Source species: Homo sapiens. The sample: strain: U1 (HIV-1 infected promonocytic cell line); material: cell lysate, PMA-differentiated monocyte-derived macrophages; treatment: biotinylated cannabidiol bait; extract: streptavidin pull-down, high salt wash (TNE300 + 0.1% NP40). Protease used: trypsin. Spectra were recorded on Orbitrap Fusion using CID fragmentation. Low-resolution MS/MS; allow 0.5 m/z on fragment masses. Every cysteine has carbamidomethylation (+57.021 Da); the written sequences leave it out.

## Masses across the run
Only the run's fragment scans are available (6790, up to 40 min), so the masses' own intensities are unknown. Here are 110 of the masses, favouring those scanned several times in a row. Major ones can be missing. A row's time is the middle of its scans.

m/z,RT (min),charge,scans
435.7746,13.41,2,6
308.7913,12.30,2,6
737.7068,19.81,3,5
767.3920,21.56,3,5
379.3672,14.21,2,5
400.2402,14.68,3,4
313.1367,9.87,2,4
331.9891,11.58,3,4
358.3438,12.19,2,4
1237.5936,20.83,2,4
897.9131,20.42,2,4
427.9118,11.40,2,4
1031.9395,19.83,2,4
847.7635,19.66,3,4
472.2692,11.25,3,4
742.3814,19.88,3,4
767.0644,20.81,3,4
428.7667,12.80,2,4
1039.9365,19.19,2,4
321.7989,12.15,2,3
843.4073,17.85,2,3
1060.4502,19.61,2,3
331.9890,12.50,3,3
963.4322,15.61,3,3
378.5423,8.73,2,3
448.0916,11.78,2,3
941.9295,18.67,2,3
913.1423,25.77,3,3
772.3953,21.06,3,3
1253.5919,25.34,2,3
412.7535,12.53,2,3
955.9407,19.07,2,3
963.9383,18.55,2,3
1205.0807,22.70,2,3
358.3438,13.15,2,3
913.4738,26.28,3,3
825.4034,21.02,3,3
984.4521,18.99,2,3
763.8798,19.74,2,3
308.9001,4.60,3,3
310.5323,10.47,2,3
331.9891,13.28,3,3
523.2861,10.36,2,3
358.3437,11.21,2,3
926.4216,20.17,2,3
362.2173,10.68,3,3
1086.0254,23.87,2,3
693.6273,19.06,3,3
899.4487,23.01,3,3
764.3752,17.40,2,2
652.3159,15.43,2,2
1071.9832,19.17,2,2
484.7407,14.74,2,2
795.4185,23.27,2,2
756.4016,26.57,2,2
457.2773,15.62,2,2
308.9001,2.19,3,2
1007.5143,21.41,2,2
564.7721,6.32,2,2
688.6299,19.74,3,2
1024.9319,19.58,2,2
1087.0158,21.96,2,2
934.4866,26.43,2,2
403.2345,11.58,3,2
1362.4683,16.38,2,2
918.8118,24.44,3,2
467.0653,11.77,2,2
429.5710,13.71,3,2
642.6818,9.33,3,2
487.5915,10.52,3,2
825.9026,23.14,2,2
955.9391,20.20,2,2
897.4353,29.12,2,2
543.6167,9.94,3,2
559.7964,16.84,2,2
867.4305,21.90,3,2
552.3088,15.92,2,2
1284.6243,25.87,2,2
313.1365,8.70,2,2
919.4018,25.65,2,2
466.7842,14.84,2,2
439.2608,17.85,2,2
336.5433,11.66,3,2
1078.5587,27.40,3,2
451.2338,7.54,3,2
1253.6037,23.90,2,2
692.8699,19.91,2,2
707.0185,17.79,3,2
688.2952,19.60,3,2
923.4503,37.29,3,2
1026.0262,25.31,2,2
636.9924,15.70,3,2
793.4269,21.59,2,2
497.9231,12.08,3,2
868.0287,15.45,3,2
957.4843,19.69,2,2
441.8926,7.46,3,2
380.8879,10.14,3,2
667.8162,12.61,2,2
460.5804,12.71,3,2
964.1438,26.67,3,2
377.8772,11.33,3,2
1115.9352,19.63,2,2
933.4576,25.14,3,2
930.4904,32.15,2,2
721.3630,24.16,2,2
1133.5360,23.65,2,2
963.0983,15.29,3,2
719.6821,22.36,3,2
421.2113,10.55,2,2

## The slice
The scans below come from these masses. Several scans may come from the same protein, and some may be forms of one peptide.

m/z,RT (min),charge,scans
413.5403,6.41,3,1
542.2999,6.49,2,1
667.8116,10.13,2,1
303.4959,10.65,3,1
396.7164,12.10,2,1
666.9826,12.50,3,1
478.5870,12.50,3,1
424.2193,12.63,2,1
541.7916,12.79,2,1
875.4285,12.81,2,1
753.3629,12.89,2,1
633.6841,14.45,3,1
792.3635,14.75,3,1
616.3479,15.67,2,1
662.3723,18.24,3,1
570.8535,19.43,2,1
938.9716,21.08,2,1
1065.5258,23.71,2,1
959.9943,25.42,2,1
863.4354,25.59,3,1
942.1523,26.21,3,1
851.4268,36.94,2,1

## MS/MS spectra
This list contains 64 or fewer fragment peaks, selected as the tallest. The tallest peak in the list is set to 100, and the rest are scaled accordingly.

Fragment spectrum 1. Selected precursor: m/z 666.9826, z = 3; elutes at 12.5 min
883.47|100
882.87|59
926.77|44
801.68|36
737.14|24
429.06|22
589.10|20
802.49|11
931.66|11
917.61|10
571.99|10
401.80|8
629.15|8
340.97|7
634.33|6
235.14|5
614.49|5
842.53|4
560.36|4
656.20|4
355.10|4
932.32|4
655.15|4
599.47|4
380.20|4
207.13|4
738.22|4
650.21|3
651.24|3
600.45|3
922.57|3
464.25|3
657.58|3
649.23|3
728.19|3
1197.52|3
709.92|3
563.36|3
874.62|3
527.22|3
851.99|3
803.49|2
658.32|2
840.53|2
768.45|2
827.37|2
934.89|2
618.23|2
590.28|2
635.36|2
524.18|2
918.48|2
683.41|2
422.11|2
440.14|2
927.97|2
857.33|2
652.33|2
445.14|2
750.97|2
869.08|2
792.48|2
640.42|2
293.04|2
Sequence: FSYEESNPKDPAAVTESK
Confidence: very strong, 99%
Alternatives: n/a
From: Signal peptide peptidase (HM13, Q8TCT9)
What each peak is: 207.13 = a2; 235.14 = b2; 380.20 = b3-H2O; 401.80 = y8 2+; 429.06 = b7 2+; 464.25 = y4; 527.22 = b4; 563.36 = y5; 571.99 = y11 2+; 589.10 = y16 3+; 599.47 = b10 2+; 634.33 = y6; 635.36 = y6 iso1; 656.20 = b5; 709.92 = b13-H2O 2+; 737.14 = y14 2+; 768.45 = b14 2+; 801.68 = y15 2+; 802.49 = y8; 803.49 = y8 iso1; 857.33 = b7; 882.87 = y16 2+; 917.61 = y9 or y17-H2O 2+; 926.77 = y17 2+ or b17 2+; 1197.52 = b10

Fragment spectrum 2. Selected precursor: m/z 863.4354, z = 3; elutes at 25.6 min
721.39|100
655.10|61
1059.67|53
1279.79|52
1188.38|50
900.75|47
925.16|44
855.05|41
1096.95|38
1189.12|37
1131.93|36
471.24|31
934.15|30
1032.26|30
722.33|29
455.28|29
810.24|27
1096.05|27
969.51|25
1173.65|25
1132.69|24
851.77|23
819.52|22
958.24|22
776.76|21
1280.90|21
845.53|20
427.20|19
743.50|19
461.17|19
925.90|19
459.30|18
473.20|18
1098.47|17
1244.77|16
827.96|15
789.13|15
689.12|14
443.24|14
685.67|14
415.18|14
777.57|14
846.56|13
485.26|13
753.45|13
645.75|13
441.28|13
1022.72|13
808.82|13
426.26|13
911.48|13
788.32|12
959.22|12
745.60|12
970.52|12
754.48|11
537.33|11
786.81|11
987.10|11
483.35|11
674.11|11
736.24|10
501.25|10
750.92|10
Sequence: VILAEFDYKAEPLETFPFDQSK as its M+1 isotope
Confidence: weak, 60%
Alternatives: VILAEFDYKAEPLETFPFDQ(+0.98)SK, very weak, 5%
The extra dalton could be deamidation or an isotope peak.
From: Sulfide:quinone oxidoreductase, mitochondrial (SQOR, Q9Y6N5), if the peptide is right
What each peak is for the first candidate: 459.30 = y4-H2O; 655.10 = y11 2+; 689.12 = b12 2+; 721.39 = y6; 722.33 = y6 iso1; 745.60 = b13 2+; 788.32 = b7; 900.75 = y15 2+; 925.16 = b16-H2O 2+; 934.15 = b16 2+; 958.24 = y16 2+; 969.51 = y8; 970.52 = y8 iso1; 1096.05 = y18 2+; 1098.47 = y9; 1131.93 = y19 2+; 1188.38 = y20 2+; 1244.77 = y21 2+; 1279.79 = b11; 1280.90 = b11 iso1

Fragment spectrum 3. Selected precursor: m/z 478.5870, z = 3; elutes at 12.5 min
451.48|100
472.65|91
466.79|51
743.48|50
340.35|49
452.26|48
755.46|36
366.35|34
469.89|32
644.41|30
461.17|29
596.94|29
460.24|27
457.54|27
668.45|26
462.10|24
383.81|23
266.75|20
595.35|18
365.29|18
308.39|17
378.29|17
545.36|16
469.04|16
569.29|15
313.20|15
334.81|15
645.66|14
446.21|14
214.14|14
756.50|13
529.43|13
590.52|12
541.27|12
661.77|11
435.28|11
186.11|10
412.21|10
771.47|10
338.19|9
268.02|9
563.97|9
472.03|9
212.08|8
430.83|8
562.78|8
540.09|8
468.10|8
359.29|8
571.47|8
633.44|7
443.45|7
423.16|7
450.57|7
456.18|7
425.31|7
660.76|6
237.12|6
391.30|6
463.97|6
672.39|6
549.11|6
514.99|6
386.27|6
Sequence: HVTPPM(+15.99)SPPDVLK
Confidence: very strong, 99%
Alternatives: n/a
From: Sulfide:quinone oxidoreductase, mitochondrial (SQOR, Q9Y6N5)
What each peak is: 237.12 = b2; 266.75 = b5 2+; 334.81 = y6 2+; 338.19 = b3; 340.35 = b6 2+; 359.29 = y3; 378.29 = y7 2+; 383.81 = b7 2+; 435.28 = b4; 451.48 = y8 2+; 472.65 = precursor-H2O 3+; 529.43 = b10-H2O 2+; 549.11 = y10 2+; 571.47 = y5; 644.41 = b12 2+; 668.45 = y6; 755.46 = y7; 756.50 = y7 iso1

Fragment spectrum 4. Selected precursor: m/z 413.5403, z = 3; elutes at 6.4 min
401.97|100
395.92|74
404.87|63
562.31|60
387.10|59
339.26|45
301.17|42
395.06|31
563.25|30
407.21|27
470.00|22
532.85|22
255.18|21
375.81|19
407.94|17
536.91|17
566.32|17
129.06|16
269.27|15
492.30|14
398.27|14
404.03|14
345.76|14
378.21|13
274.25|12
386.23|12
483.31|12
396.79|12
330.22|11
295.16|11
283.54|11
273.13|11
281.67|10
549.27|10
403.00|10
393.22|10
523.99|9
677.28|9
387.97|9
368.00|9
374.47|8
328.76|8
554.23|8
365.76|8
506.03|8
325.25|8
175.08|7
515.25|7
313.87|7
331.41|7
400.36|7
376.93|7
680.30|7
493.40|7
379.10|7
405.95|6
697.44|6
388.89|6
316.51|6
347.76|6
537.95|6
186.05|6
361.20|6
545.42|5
Sequence: RFTSGQCQVR
Confidence: very strong, 99%
Alternatives: n/a
From: 1-acyl-sn-glycerol-3-phosphate acyltransferase alpha (AGPAT1, Q99943)
What each peak is: 175.08 = y1; 274.25 = y2; 281.67 = y4 2+; 330.22 = b6-H2O 2+; 339.26 = b6 2+; 345.76 = y5 2+; 374.47 = y6 2+; 483.31 = b8 2+; 492.30 = b4; 532.85 = b9 2+ or y9-H2O 2+; 549.27 = b5; 562.31 = y4; 677.28 = b6

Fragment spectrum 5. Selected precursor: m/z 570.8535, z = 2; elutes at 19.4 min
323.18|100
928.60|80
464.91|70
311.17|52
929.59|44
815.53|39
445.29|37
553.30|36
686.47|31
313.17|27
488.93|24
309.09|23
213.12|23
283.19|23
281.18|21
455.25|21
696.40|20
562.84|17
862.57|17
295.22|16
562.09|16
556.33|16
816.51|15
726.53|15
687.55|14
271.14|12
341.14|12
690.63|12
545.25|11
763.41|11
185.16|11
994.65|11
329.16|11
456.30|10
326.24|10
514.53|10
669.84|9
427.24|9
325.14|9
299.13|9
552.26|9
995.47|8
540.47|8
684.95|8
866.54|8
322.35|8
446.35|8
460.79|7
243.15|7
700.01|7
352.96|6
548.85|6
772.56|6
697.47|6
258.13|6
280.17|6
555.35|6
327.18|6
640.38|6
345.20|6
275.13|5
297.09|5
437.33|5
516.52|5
Sequence: LVLELQGLQK
Confidence: very strong, 99%
Alternatives: n/a
From: Neutral alpha-glucosidase AB (GANAB, Q14697)
What each peak is: 185.16 = a2; 213.12 = b2; 258.13 = y2-NH3; 275.13 = y2; 326.24 = b3; 427.24 = y4-H2O or a4; 437.33 = b4-H2O; 445.29 = y4; 446.35 = y4 iso1; 455.25 = b4; 464.91 = y8 2+; 514.53 = y9 2+; 555.35 = y5-H2O; 556.33 = y5-NH3; 562.09 = precursor-H2O 2+; 686.47 = y6; 687.55 = y6 iso1; 696.40 = b6; 697.47 = b6 iso1; 815.53 = y7; 816.51 = y7 iso1; 866.54 = b8; 928.60 = y8; 929.59 = y8 iso1; 994.65 = b9; 995.47 = b9 iso1

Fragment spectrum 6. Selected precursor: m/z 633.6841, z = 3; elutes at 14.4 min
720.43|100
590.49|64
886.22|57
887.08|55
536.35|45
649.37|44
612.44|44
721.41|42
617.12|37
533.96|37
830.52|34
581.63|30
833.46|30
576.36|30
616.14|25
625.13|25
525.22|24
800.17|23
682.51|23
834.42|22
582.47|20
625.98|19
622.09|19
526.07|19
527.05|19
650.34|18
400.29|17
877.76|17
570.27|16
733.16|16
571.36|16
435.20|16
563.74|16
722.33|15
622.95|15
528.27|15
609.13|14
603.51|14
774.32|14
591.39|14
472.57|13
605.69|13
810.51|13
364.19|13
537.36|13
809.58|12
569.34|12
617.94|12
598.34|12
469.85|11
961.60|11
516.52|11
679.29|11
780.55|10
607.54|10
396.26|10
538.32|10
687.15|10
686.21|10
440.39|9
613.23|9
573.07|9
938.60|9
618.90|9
Sequence: KGDVKPLAEQIAITAGCK
Confidence: very strong, 99%
Alternatives: n/a
From: Liver carboxylesterase 1 (CES1, P23141)
What each peak is: 364.19 = y3; 400.29 = b4; 435.20 = y4; 469.85 = b9 2+; 533.96 = b10 2+ or y15 3+; 536.35 = y5; 537.36 = y5 iso1; 581.63 = y11 2+ or b11-H2O 2+; 590.49 = b11 2+; 617.12 = b12-H2O 2+; 649.37 = y6; 650.34 = y6 iso1; 682.51 = b13 2+; 720.43 = y7; 721.41 = y7 iso1; 733.16 = b14 2+; 800.17 = y15 2+; 809.58 = b8; 833.46 = y8; 886.22 = y17 2+; 938.60 = b9; 961.60 = y9

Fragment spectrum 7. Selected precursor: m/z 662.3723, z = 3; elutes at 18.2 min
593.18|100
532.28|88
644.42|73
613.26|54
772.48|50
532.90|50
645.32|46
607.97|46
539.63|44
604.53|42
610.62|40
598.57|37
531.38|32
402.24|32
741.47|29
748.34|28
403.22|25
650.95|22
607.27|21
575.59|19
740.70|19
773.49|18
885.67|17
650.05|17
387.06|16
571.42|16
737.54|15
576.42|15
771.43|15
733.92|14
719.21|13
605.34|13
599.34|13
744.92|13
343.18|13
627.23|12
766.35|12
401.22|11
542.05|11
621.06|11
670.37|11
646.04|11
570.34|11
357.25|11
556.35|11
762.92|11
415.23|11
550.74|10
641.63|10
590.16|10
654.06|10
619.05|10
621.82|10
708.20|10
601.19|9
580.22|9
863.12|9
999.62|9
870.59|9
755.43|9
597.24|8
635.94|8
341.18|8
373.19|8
Sequence: LDKLTVTSQNLQLENLR
Confidence: very strong, 99%
Alternatives: n/a
From: HLA class II histocompatibility antigen gamma chain (CD74, P04233)
What each peak is: 357.25 = b3; 402.24 = y3; 531.38 = y4; 550.74 = b10 2+; 571.42 = b5; 598.57 = b11-H2O 2+; 607.97 = y10 2+; 644.42 = y5; 670.37 = b6; 708.20 = y12 2+; 755.43 = y6-NH3; 771.43 = b7; 772.48 = y6; 773.49 = y6 iso1; 885.67 = y7; 999.62 = y8

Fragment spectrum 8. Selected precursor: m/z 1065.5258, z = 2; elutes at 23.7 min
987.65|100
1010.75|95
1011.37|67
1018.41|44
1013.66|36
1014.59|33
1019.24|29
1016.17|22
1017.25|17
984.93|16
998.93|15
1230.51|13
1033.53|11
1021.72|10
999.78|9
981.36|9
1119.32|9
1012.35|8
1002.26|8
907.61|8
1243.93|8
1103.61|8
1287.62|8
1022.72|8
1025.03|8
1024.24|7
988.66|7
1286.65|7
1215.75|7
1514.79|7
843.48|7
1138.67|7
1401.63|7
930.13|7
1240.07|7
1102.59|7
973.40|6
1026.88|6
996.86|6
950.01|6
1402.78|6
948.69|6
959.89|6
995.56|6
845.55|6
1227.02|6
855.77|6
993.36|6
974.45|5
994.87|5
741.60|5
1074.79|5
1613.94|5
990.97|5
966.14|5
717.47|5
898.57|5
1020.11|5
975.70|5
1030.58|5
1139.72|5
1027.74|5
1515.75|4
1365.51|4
Sequence: TPM(+15.99)GIVLDALEQQEEGINR as its M+1 isotope
Confidence: weak, 50%
Alternatives: n/a
From: PRA1 family protein 3 (ARL6IP5, O75915), if the peptide is right
What each peak is: 717.47 = y6; 843.48 = b8; 845.55 = y7; 973.40 = y8; 1102.59 = y9; 1138.67 = b11-H2O; 1139.72 = b11-H2O iso1; 1286.65 = y11; 1401.63 = y12; 1402.78 = y12 iso1; 1514.79 = y13; 1515.75 = y13 iso1; 1613.94 = y14

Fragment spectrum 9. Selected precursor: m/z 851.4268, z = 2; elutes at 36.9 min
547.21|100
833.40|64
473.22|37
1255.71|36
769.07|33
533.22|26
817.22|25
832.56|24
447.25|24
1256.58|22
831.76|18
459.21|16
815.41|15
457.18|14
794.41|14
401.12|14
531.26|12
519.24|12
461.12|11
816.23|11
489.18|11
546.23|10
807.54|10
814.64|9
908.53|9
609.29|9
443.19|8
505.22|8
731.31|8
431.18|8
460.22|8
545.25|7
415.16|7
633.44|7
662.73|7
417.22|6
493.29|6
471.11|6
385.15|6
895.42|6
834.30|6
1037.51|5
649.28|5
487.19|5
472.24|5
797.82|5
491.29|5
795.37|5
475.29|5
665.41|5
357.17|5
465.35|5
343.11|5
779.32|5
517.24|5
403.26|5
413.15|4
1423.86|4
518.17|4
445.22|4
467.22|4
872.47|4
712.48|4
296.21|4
Sequence: AAEVFFETFNVPALF
Confidence: moderate, 75%
Alternatives: n/a
From: Alpha-centractin (ACTR1A, P61163) (or a close relative), if the peptide is right
What each peak is: 343.11 = a4; 447.25 = y4; 546.23 = y5; 665.41 = b6; 794.41 = b7; 795.37 = b7 iso1; 807.54 = y7; 895.42 = b8; 908.53 = y8; 1037.51 = y9; 1255.71 = b11; 1256.58 = b11 iso1; 1423.86 = b13

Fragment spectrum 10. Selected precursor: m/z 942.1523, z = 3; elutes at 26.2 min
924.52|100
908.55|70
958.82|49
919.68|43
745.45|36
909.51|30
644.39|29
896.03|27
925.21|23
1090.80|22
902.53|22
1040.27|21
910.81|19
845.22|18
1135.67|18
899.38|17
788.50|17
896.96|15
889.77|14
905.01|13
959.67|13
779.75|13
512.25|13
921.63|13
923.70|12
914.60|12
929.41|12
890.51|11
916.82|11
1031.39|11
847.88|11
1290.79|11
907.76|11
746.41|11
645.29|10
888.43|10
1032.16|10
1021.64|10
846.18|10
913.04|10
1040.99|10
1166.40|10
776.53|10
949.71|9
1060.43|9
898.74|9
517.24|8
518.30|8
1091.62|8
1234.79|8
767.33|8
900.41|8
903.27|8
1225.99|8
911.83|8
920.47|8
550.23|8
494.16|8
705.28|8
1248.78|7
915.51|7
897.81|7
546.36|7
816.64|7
Sequence: EN(+0.98)IPLKLSEDCLYLNIYTPADLTK
Confidence: moderate, 75%
Alternatives: n/a
From: Liver carboxylesterase 1 (CES1, P23141) (or a close relative), if the peptide is right
What each peak is: 550.23 = b5-H2O; 644.39 = y6; 645.29 = y6 iso1; 745.45 = y7; 746.41 = y7 iso1; 890.51 = y8-H2O; 902.53 = b15 2+; 908.55 = y8; 909.51 = y8 iso1; 958.82 = b16 2+; 1021.64 = y9; 1135.67 = y10; 1248.78 = y11; 1290.79 = y22 2+

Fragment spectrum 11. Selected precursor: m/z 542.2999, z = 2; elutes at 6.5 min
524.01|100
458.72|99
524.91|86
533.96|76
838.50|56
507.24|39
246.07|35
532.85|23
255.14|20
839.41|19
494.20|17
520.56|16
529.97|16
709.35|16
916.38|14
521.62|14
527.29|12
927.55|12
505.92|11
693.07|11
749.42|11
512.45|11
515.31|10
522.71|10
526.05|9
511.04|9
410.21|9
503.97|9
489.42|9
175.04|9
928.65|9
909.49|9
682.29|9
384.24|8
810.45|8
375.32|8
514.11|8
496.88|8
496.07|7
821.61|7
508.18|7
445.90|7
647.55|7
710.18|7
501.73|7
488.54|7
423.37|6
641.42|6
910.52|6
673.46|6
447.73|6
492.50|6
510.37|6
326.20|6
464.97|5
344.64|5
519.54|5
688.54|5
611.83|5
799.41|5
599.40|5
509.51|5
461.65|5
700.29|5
Sequence: RQVPVEEAR
Confidence: very strong, 99%
Alternatives: n/a
From: Ras-related protein Ral-B (RALB, P11234)
What each peak is: 175.04 = y1; 246.07 = y2; 375.32 = y3; 384.24 = b3; 682.29 = y6-H2O; 700.29 = y6; 709.35 = b6; 710.18 = b6 iso1; 799.41 = y7; 838.50 = b7; 839.41 = b7 iso1; 909.49 = b8; 927.55 = y8; 928.65 = y8 iso1

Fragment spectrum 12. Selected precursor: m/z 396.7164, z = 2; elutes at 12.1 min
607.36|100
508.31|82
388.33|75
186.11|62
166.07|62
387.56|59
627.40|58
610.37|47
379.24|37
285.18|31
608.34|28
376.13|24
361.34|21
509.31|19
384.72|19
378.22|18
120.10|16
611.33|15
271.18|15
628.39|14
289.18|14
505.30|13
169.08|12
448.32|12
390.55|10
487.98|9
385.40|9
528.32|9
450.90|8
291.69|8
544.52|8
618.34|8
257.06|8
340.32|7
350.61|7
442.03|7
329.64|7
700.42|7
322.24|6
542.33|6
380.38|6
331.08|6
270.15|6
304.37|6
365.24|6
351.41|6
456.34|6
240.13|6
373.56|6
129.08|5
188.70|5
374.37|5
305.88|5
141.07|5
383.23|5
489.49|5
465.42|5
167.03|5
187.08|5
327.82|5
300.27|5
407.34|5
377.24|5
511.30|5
Sequence: ANVDKVF
Confidence: very strong, 98%
Alternatives: n/a
From: Ras-related protein Ral-B (RALB, P11234) (or a close relative)
What each peak is: 120.10 = immonium F; 166.07 = y1; 169.08 = b2-NH3; 186.11 = b2; 285.18 = b3; 361.34 = y6 2+; 383.23 = b4-NH3; 387.56 = precursor-H2O 2+; 508.31 = y4; 509.31 = y4 iso1; 511.30 = b5-NH3; 528.32 = b5; 607.36 = y5; 608.34 = y5 iso1; 610.37 = b6-NH3; 611.33 = b6-NH3 iso1; 627.40 = b6; 628.39 = b6 iso1

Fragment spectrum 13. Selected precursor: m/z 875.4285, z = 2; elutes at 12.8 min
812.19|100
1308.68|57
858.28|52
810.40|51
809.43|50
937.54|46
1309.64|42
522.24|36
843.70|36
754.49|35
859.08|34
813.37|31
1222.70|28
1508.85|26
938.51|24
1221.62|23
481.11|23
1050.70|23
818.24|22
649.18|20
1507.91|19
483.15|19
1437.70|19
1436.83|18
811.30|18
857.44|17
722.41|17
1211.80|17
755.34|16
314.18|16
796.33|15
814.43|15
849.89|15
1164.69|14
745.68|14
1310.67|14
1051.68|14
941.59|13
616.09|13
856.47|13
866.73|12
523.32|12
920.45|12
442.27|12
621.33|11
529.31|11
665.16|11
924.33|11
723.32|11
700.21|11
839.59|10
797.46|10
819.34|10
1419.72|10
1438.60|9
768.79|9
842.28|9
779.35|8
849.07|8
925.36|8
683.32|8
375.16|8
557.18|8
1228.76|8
Sequence: NQAQSGNIQSTVM(+15.99)LDK
Confidence: very strong, 99%
Alternatives: n/a
From: Signal transducer and activator of transcription 1-alpha/beta (STAT1, P42224)
What each peak is: 314.18 = b3; 375.16 = y3; 442.27 = b4; 522.24 = y4; 523.32 = y4 iso1; 529.31 = b5; 621.33 = y5; 683.32 = b7-NH3; 700.21 = b7; 722.41 = y6; 754.49 = y14 2+; 796.33 = b8-NH3; 809.43 = y7; 866.73 = precursor-H2O 2+; 920.45 = y8-NH3; 937.54 = y8; 938.51 = y8 iso1; 941.59 = b9; 1050.70 = y9; 1051.68 = y9 iso1; 1164.69 = y10; 1221.62 = y11; 1228.76 = b12; 1308.68 = y12; 1309.64 = y12 iso1; 1419.72 = y13-NH3; 1436.83 = y13; 1437.70 = y13 iso1; 1507.91 = y14

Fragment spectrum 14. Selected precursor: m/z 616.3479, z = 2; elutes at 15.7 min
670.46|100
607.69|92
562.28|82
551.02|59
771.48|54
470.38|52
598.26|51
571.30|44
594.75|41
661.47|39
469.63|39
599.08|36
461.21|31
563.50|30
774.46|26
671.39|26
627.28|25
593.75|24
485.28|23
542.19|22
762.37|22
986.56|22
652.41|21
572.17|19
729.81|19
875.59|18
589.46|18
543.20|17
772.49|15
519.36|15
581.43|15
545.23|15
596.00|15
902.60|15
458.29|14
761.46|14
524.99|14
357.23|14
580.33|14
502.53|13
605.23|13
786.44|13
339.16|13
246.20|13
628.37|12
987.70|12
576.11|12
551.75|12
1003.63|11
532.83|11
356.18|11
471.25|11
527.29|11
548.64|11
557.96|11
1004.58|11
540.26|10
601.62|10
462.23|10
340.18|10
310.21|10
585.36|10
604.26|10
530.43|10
Against scan 7, this peptide measures about 753.41 Da lighter. The peaks in common include that scan's b3, b5, b6 and b7. Shifted by that mass: scan 7's y8 to 246.20 (y2 here).
Sequence: LDKLTVTSQNL
Confidence: very strong, 99%
Alternatives: n/a
From: HLA class II histocompatibility antigen gamma chain (CD74, P04233)
What each peak is: 246.20 = y2; 339.16 = b3-H2O; 356.18 = y3-H2O; 357.23 = b3; 461.21 = y4; 462.23 = y4 iso1; 470.38 = b4; 471.25 = b4 iso1; 502.53 = y9 2+; 545.23 = y5-NH3; 551.02 = b10 2+ or y10-H2O 2+; 562.28 = y5; 571.30 = b5; 572.17 = b5 iso1; 607.69 = precursor-H2O 2+; 652.41 = b6-H2O; 661.47 = y6; 670.46 = b6; 671.39 = b6 iso1; 762.37 = y7; 771.48 = b7; 772.49 = b7 iso1; 875.59 = y8; 986.56 = b9; 987.70 = b9 iso1; 1003.63 = y9

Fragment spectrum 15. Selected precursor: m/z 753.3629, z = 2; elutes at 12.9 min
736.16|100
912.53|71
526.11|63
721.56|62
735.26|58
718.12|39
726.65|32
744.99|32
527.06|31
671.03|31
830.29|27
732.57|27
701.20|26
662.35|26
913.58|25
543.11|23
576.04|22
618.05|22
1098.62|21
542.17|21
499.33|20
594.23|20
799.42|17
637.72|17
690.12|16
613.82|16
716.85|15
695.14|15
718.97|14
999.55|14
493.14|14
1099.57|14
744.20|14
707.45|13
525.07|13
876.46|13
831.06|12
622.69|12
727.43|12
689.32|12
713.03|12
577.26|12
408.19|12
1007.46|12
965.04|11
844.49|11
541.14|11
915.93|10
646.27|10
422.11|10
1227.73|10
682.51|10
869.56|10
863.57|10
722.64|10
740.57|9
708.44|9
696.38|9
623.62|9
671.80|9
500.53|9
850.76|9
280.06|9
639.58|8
Sequence: NRLDYHISVQNM(+15.99)
Confidence: very strong, 99%
Alternatives: n/a
From: ATP synthase peripheral stalk subunit b, mitochondrial (ATP5PB, P24539)
What each peak is: 280.06 = y2; 408.19 = y3; 499.33 = b4; 594.23 = y5; 662.35 = b5; 671.03 = b11 2+; 689.32 = y6-H2O; 707.45 = y6; 799.42 = b6; 844.49 = y7; 912.53 = b7; 913.58 = b7 iso1; 999.55 = b8; 1007.46 = y8; 1098.62 = b9; 1099.57 = b9 iso1

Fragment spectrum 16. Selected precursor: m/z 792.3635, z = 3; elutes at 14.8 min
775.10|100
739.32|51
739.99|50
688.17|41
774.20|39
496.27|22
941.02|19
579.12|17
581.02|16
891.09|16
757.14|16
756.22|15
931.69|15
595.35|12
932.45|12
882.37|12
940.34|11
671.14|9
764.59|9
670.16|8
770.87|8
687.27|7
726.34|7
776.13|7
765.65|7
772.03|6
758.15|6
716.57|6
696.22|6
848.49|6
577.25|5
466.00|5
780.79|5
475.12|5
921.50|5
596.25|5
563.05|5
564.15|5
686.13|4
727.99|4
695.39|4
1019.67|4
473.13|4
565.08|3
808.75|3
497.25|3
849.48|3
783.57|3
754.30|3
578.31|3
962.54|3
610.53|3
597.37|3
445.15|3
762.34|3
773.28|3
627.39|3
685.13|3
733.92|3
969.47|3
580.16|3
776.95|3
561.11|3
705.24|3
Sequence: NM(+15.99)VHPNVICDGCNGPVVGTRY
Confidence: weak, 45%
Alternatives: n/a
From: Sequestosome-1 (SQSTM1, Q13501), if the peptide is right
What each peak is: 496.27 = y4; 497.25 = y4 iso1; 595.35 = y5 or b5; 764.59 = b13 2+; 848.49 = y8; 849.48 = y8 iso1; 891.09 = y16 2+ or b16 2+; 921.50 = b8; 940.34 = b17 2+; 962.54 = y9

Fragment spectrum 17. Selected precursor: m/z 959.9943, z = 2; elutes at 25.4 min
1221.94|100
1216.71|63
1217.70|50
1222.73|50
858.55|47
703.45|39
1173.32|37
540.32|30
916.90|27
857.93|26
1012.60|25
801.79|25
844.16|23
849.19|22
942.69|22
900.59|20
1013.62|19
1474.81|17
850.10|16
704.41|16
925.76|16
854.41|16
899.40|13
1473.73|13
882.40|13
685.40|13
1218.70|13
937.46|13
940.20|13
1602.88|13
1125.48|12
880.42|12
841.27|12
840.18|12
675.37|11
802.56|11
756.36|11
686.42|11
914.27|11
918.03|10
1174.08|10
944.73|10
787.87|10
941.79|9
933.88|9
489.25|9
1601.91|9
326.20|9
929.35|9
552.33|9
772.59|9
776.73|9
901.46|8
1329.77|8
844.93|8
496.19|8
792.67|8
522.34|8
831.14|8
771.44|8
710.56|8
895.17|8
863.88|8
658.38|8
Sequence: YPIDTLPTSKEDLQLW
Confidence: strong, 90%
Alternatives: n/a
From: Lysocardiolipin acyltransferase 1 (LCLAT1, Q6UWP7)
What each peak is: 489.25 = b4; 675.37 = a6; 685.40 = b6-H2O; 703.45 = b6; 704.41 = b6 iso1; 772.59 = a7; 1216.71 = y10; 1217.70 = y10 iso1; 1329.77 = y11; 1473.73 = b13; 1601.91 = b14

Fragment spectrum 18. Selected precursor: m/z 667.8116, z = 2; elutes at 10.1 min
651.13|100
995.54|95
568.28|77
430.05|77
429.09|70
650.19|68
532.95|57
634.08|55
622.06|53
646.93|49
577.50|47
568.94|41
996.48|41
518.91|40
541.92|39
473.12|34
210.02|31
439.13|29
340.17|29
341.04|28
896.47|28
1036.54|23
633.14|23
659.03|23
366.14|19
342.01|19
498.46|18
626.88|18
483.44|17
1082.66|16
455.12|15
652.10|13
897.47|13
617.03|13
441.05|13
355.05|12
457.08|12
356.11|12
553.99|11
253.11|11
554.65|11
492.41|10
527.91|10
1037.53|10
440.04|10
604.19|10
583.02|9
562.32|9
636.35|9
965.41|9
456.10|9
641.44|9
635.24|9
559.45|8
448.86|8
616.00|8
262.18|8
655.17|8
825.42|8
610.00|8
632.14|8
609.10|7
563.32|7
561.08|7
Sequence: VAAQCSHAAVSAY
Confidence: very strong, 99%
Alternatives: n/a
From: Peptidyl-tRNA hydrolase 2, mitochondrial (PTRH2, Q9Y3E5)
What each peak is: 253.11 = y2; 340.17 = y3; 439.13 = y4; 440.04 = y4 iso1; 483.44 = y9 2+; 498.46 = b10 2+; 541.92 = b11 2+; 577.50 = b12 2+; 583.02 = y11 2+; 659.03 = precursor-H2O 2+; 825.42 = b8; 896.47 = b9; 897.47 = b9 iso1; 965.41 = y9; 995.54 = b10; 996.48 = b10 iso1; 1082.66 = b11

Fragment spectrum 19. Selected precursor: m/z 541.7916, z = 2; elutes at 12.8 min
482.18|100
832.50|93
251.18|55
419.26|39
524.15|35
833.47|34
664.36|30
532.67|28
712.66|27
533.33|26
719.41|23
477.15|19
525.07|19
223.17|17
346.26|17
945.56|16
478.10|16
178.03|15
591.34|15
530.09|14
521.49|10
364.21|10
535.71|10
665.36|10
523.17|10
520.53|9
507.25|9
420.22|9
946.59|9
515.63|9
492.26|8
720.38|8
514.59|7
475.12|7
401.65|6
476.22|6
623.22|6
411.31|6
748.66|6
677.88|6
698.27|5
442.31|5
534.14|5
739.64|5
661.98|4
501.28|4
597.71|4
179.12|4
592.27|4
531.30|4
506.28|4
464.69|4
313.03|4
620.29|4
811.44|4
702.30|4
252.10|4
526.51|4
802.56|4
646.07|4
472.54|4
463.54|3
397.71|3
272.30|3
Sequence: HLLQGDFPR
Confidence: very strong, 99%
Alternatives: n/a
From: Lysocardiolipin acyltransferase 1 (LCLAT1, Q6UWP7)
What each peak is: 223.17 = a2; 251.18 = b2; 272.30 = y2; 346.26 = b3-H2O; 364.21 = b3; 419.26 = y3; 420.22 = y3 iso1; 492.26 = b4; 532.67 = precursor-H2O 2+; 591.34 = y5; 592.27 = y5 iso1; 664.36 = b6; 665.36 = b6 iso1; 702.30 = y6-NH3; 719.41 = y6; 720.38 = y6 iso1; 811.44 = b7; 832.50 = y7; 833.47 = y7 iso1; 945.56 = y8; 946.59 = y8 iso1

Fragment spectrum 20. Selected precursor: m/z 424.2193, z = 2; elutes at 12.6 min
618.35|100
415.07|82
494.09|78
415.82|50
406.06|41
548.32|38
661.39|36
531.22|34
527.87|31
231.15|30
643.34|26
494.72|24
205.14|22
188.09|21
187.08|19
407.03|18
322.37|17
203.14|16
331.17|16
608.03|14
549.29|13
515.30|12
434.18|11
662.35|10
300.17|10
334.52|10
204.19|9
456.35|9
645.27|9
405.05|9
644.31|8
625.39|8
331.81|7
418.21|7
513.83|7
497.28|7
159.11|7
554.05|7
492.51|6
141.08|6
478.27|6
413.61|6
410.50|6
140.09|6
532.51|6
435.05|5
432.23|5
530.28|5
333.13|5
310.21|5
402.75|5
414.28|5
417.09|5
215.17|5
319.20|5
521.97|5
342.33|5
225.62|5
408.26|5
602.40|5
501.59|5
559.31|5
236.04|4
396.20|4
Sequence: ADINTKW
Confidence: very strong, 98%
Alternatives: n/a
From: Large ribosomal subunit protein eL14 (RPL14, P50914)
What each peak is: 187.08 = b2; 188.09 = y1-NH3; 205.14 = y1; 300.17 = b3; 322.37 = b6 2+ or y5-H2O 2+; 331.17 = y5 2+; 333.13 = y2; 396.20 = b4-H2O; 414.28 = b4; 415.07 = precursor-H2O 2+; 434.18 = y3; 497.28 = b5-H2O; 515.30 = b5; 530.28 = y4-H2O; 548.32 = y4; 549.29 = y4 iso1; 625.39 = b6-H2O; 643.34 = b6; 661.39 = y5; 662.35 = y5 iso1

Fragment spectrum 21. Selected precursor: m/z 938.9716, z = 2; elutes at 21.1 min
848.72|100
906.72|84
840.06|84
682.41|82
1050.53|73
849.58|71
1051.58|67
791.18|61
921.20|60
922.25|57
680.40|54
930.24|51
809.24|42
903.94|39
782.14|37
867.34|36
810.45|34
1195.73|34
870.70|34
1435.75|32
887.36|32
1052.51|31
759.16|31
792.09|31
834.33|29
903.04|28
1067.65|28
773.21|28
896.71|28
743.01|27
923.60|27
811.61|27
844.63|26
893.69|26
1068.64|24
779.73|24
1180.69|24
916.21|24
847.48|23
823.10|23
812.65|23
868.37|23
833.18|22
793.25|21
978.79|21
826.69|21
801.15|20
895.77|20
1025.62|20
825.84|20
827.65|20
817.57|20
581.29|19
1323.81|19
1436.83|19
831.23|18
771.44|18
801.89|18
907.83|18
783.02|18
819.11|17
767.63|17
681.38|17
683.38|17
Sequence: QLLDQVEQIQKEQDY
Confidence: very strong, 99%
Alternatives: n/a
From: Transmembrane emp24 domain-containing protein 4 (TMED4, Q7Z7H5)
What each peak is: 581.29 = b5-NH3; 680.40 = b6-NH3; 681.38 = b6-NH3 iso1; 682.41 = y5; 683.38 = y5 iso1; 791.18 = b13 2+; 826.69 = b7; 848.72 = b14 2+; 923.60 = y7; 930.24 = precursor-H2O 2+; 1051.58 = y8; 1052.51 = y8 iso1; 1067.65 = b9; 1068.64 = b9 iso1; 1180.69 = y9; 1195.73 = b10; 1323.81 = b11

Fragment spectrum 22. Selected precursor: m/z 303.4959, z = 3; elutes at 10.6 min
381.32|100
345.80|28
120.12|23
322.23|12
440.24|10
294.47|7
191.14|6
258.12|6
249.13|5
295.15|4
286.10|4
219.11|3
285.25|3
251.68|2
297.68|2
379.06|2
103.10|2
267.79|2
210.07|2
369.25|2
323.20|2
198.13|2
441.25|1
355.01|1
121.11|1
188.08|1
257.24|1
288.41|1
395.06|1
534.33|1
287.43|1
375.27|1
Sequence: FARPDFR
Confidence: strong, 95%
Alternatives: n/a
From: PRA1 family protein 3 (ARL6IP5, O75915)
What each peak is: 120.12 = immonium F; 191.14 = a2; 219.11 = b2; 285.25 = b5-H2O 2+; 294.47 = b5 2+; 297.68 = precursor-H2O 3+; 322.23 = y2; 345.80 = y5 2+; 381.32 = y6 2+

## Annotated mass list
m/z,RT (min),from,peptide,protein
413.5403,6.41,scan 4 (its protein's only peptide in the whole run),RFTSGQCQVR,AGPAT1 (rests on one peptide)
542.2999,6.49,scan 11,RQVPVEEAR,RALB
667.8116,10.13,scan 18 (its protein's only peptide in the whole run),VAAQCSHAAVSAY,PTRH2 (rests on one peptide)
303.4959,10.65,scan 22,FARPDFR,ARL6IP5
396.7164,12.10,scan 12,ANVDKVF,RALB (or a close relative)
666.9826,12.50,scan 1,FSYEESNPKDPAAVTESK,HM13
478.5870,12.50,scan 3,HVTPPM(+15.99)SPPDVLK,SQOR
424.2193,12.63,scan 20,ADINTKW,RPL14
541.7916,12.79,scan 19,HLLQGDFPR,LCLAT1
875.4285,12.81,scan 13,NQAQSGNIQSTVM(+15.99)LDK,STAT1
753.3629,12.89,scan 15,NRLDYHISVQNM(+15.99),ATP5PB
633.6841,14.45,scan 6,KGDVKPLAEQIAITAGCK,CES1
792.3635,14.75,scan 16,NM(+15.99)VHPNVICDGCNGPVVGTRY (only a guess),"SQSTM1, if the peptide is right"
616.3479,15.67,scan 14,LDKLTVTSQNL,CD74
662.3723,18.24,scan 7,LDKLTVTSQNLQLENLR,CD74
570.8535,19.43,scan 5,LVLELQGLQK,GANAB
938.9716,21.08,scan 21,QLLDQVEQIQKEQDY,TMED4
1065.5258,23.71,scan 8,TPM(+15.99)GIVLDALEQQEEGINR as its M+1 isotope (uncertain),"ARL6IP5, if the peptide is right"
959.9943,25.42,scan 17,YPIDTLPTSKEDLQLW,LCLAT1
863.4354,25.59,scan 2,VILAEFDYKAEPLETFPFDQSK as its M+1 isotope (uncertain),"SQOR, if the peptide is right"
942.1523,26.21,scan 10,EN(+0.98)IPLKLSEDCLYLNIYTPADLTK (uncertain),"CES1 (or a close relative), if the peptide is right"
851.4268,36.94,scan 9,AAEVFFETFNVPALF (uncertain),"ACTR1A (or a close relative), if the peptide is right"

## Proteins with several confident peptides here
- Scans 7 and 14: 2 peptides of HLA class II histocompatibility antigen gamma chain (CD74, P04233). These scans cover residues 78-94 of its 296 residues.
- Scans 11 and 12: 2 peptides of Ras-related protein Ral-B (RALB, P11234). These scans cover residues 136-144 and 163-169 of its 206 residues. 1 of the peptides could also come from a close relative.
- Scans 17 and 19: 2 peptides of Lysocardiolipin acyltransferase 1 (LCLAT1, Q6UWP7). These scans cover residues 271-279 and 288-303 of its 414 residues.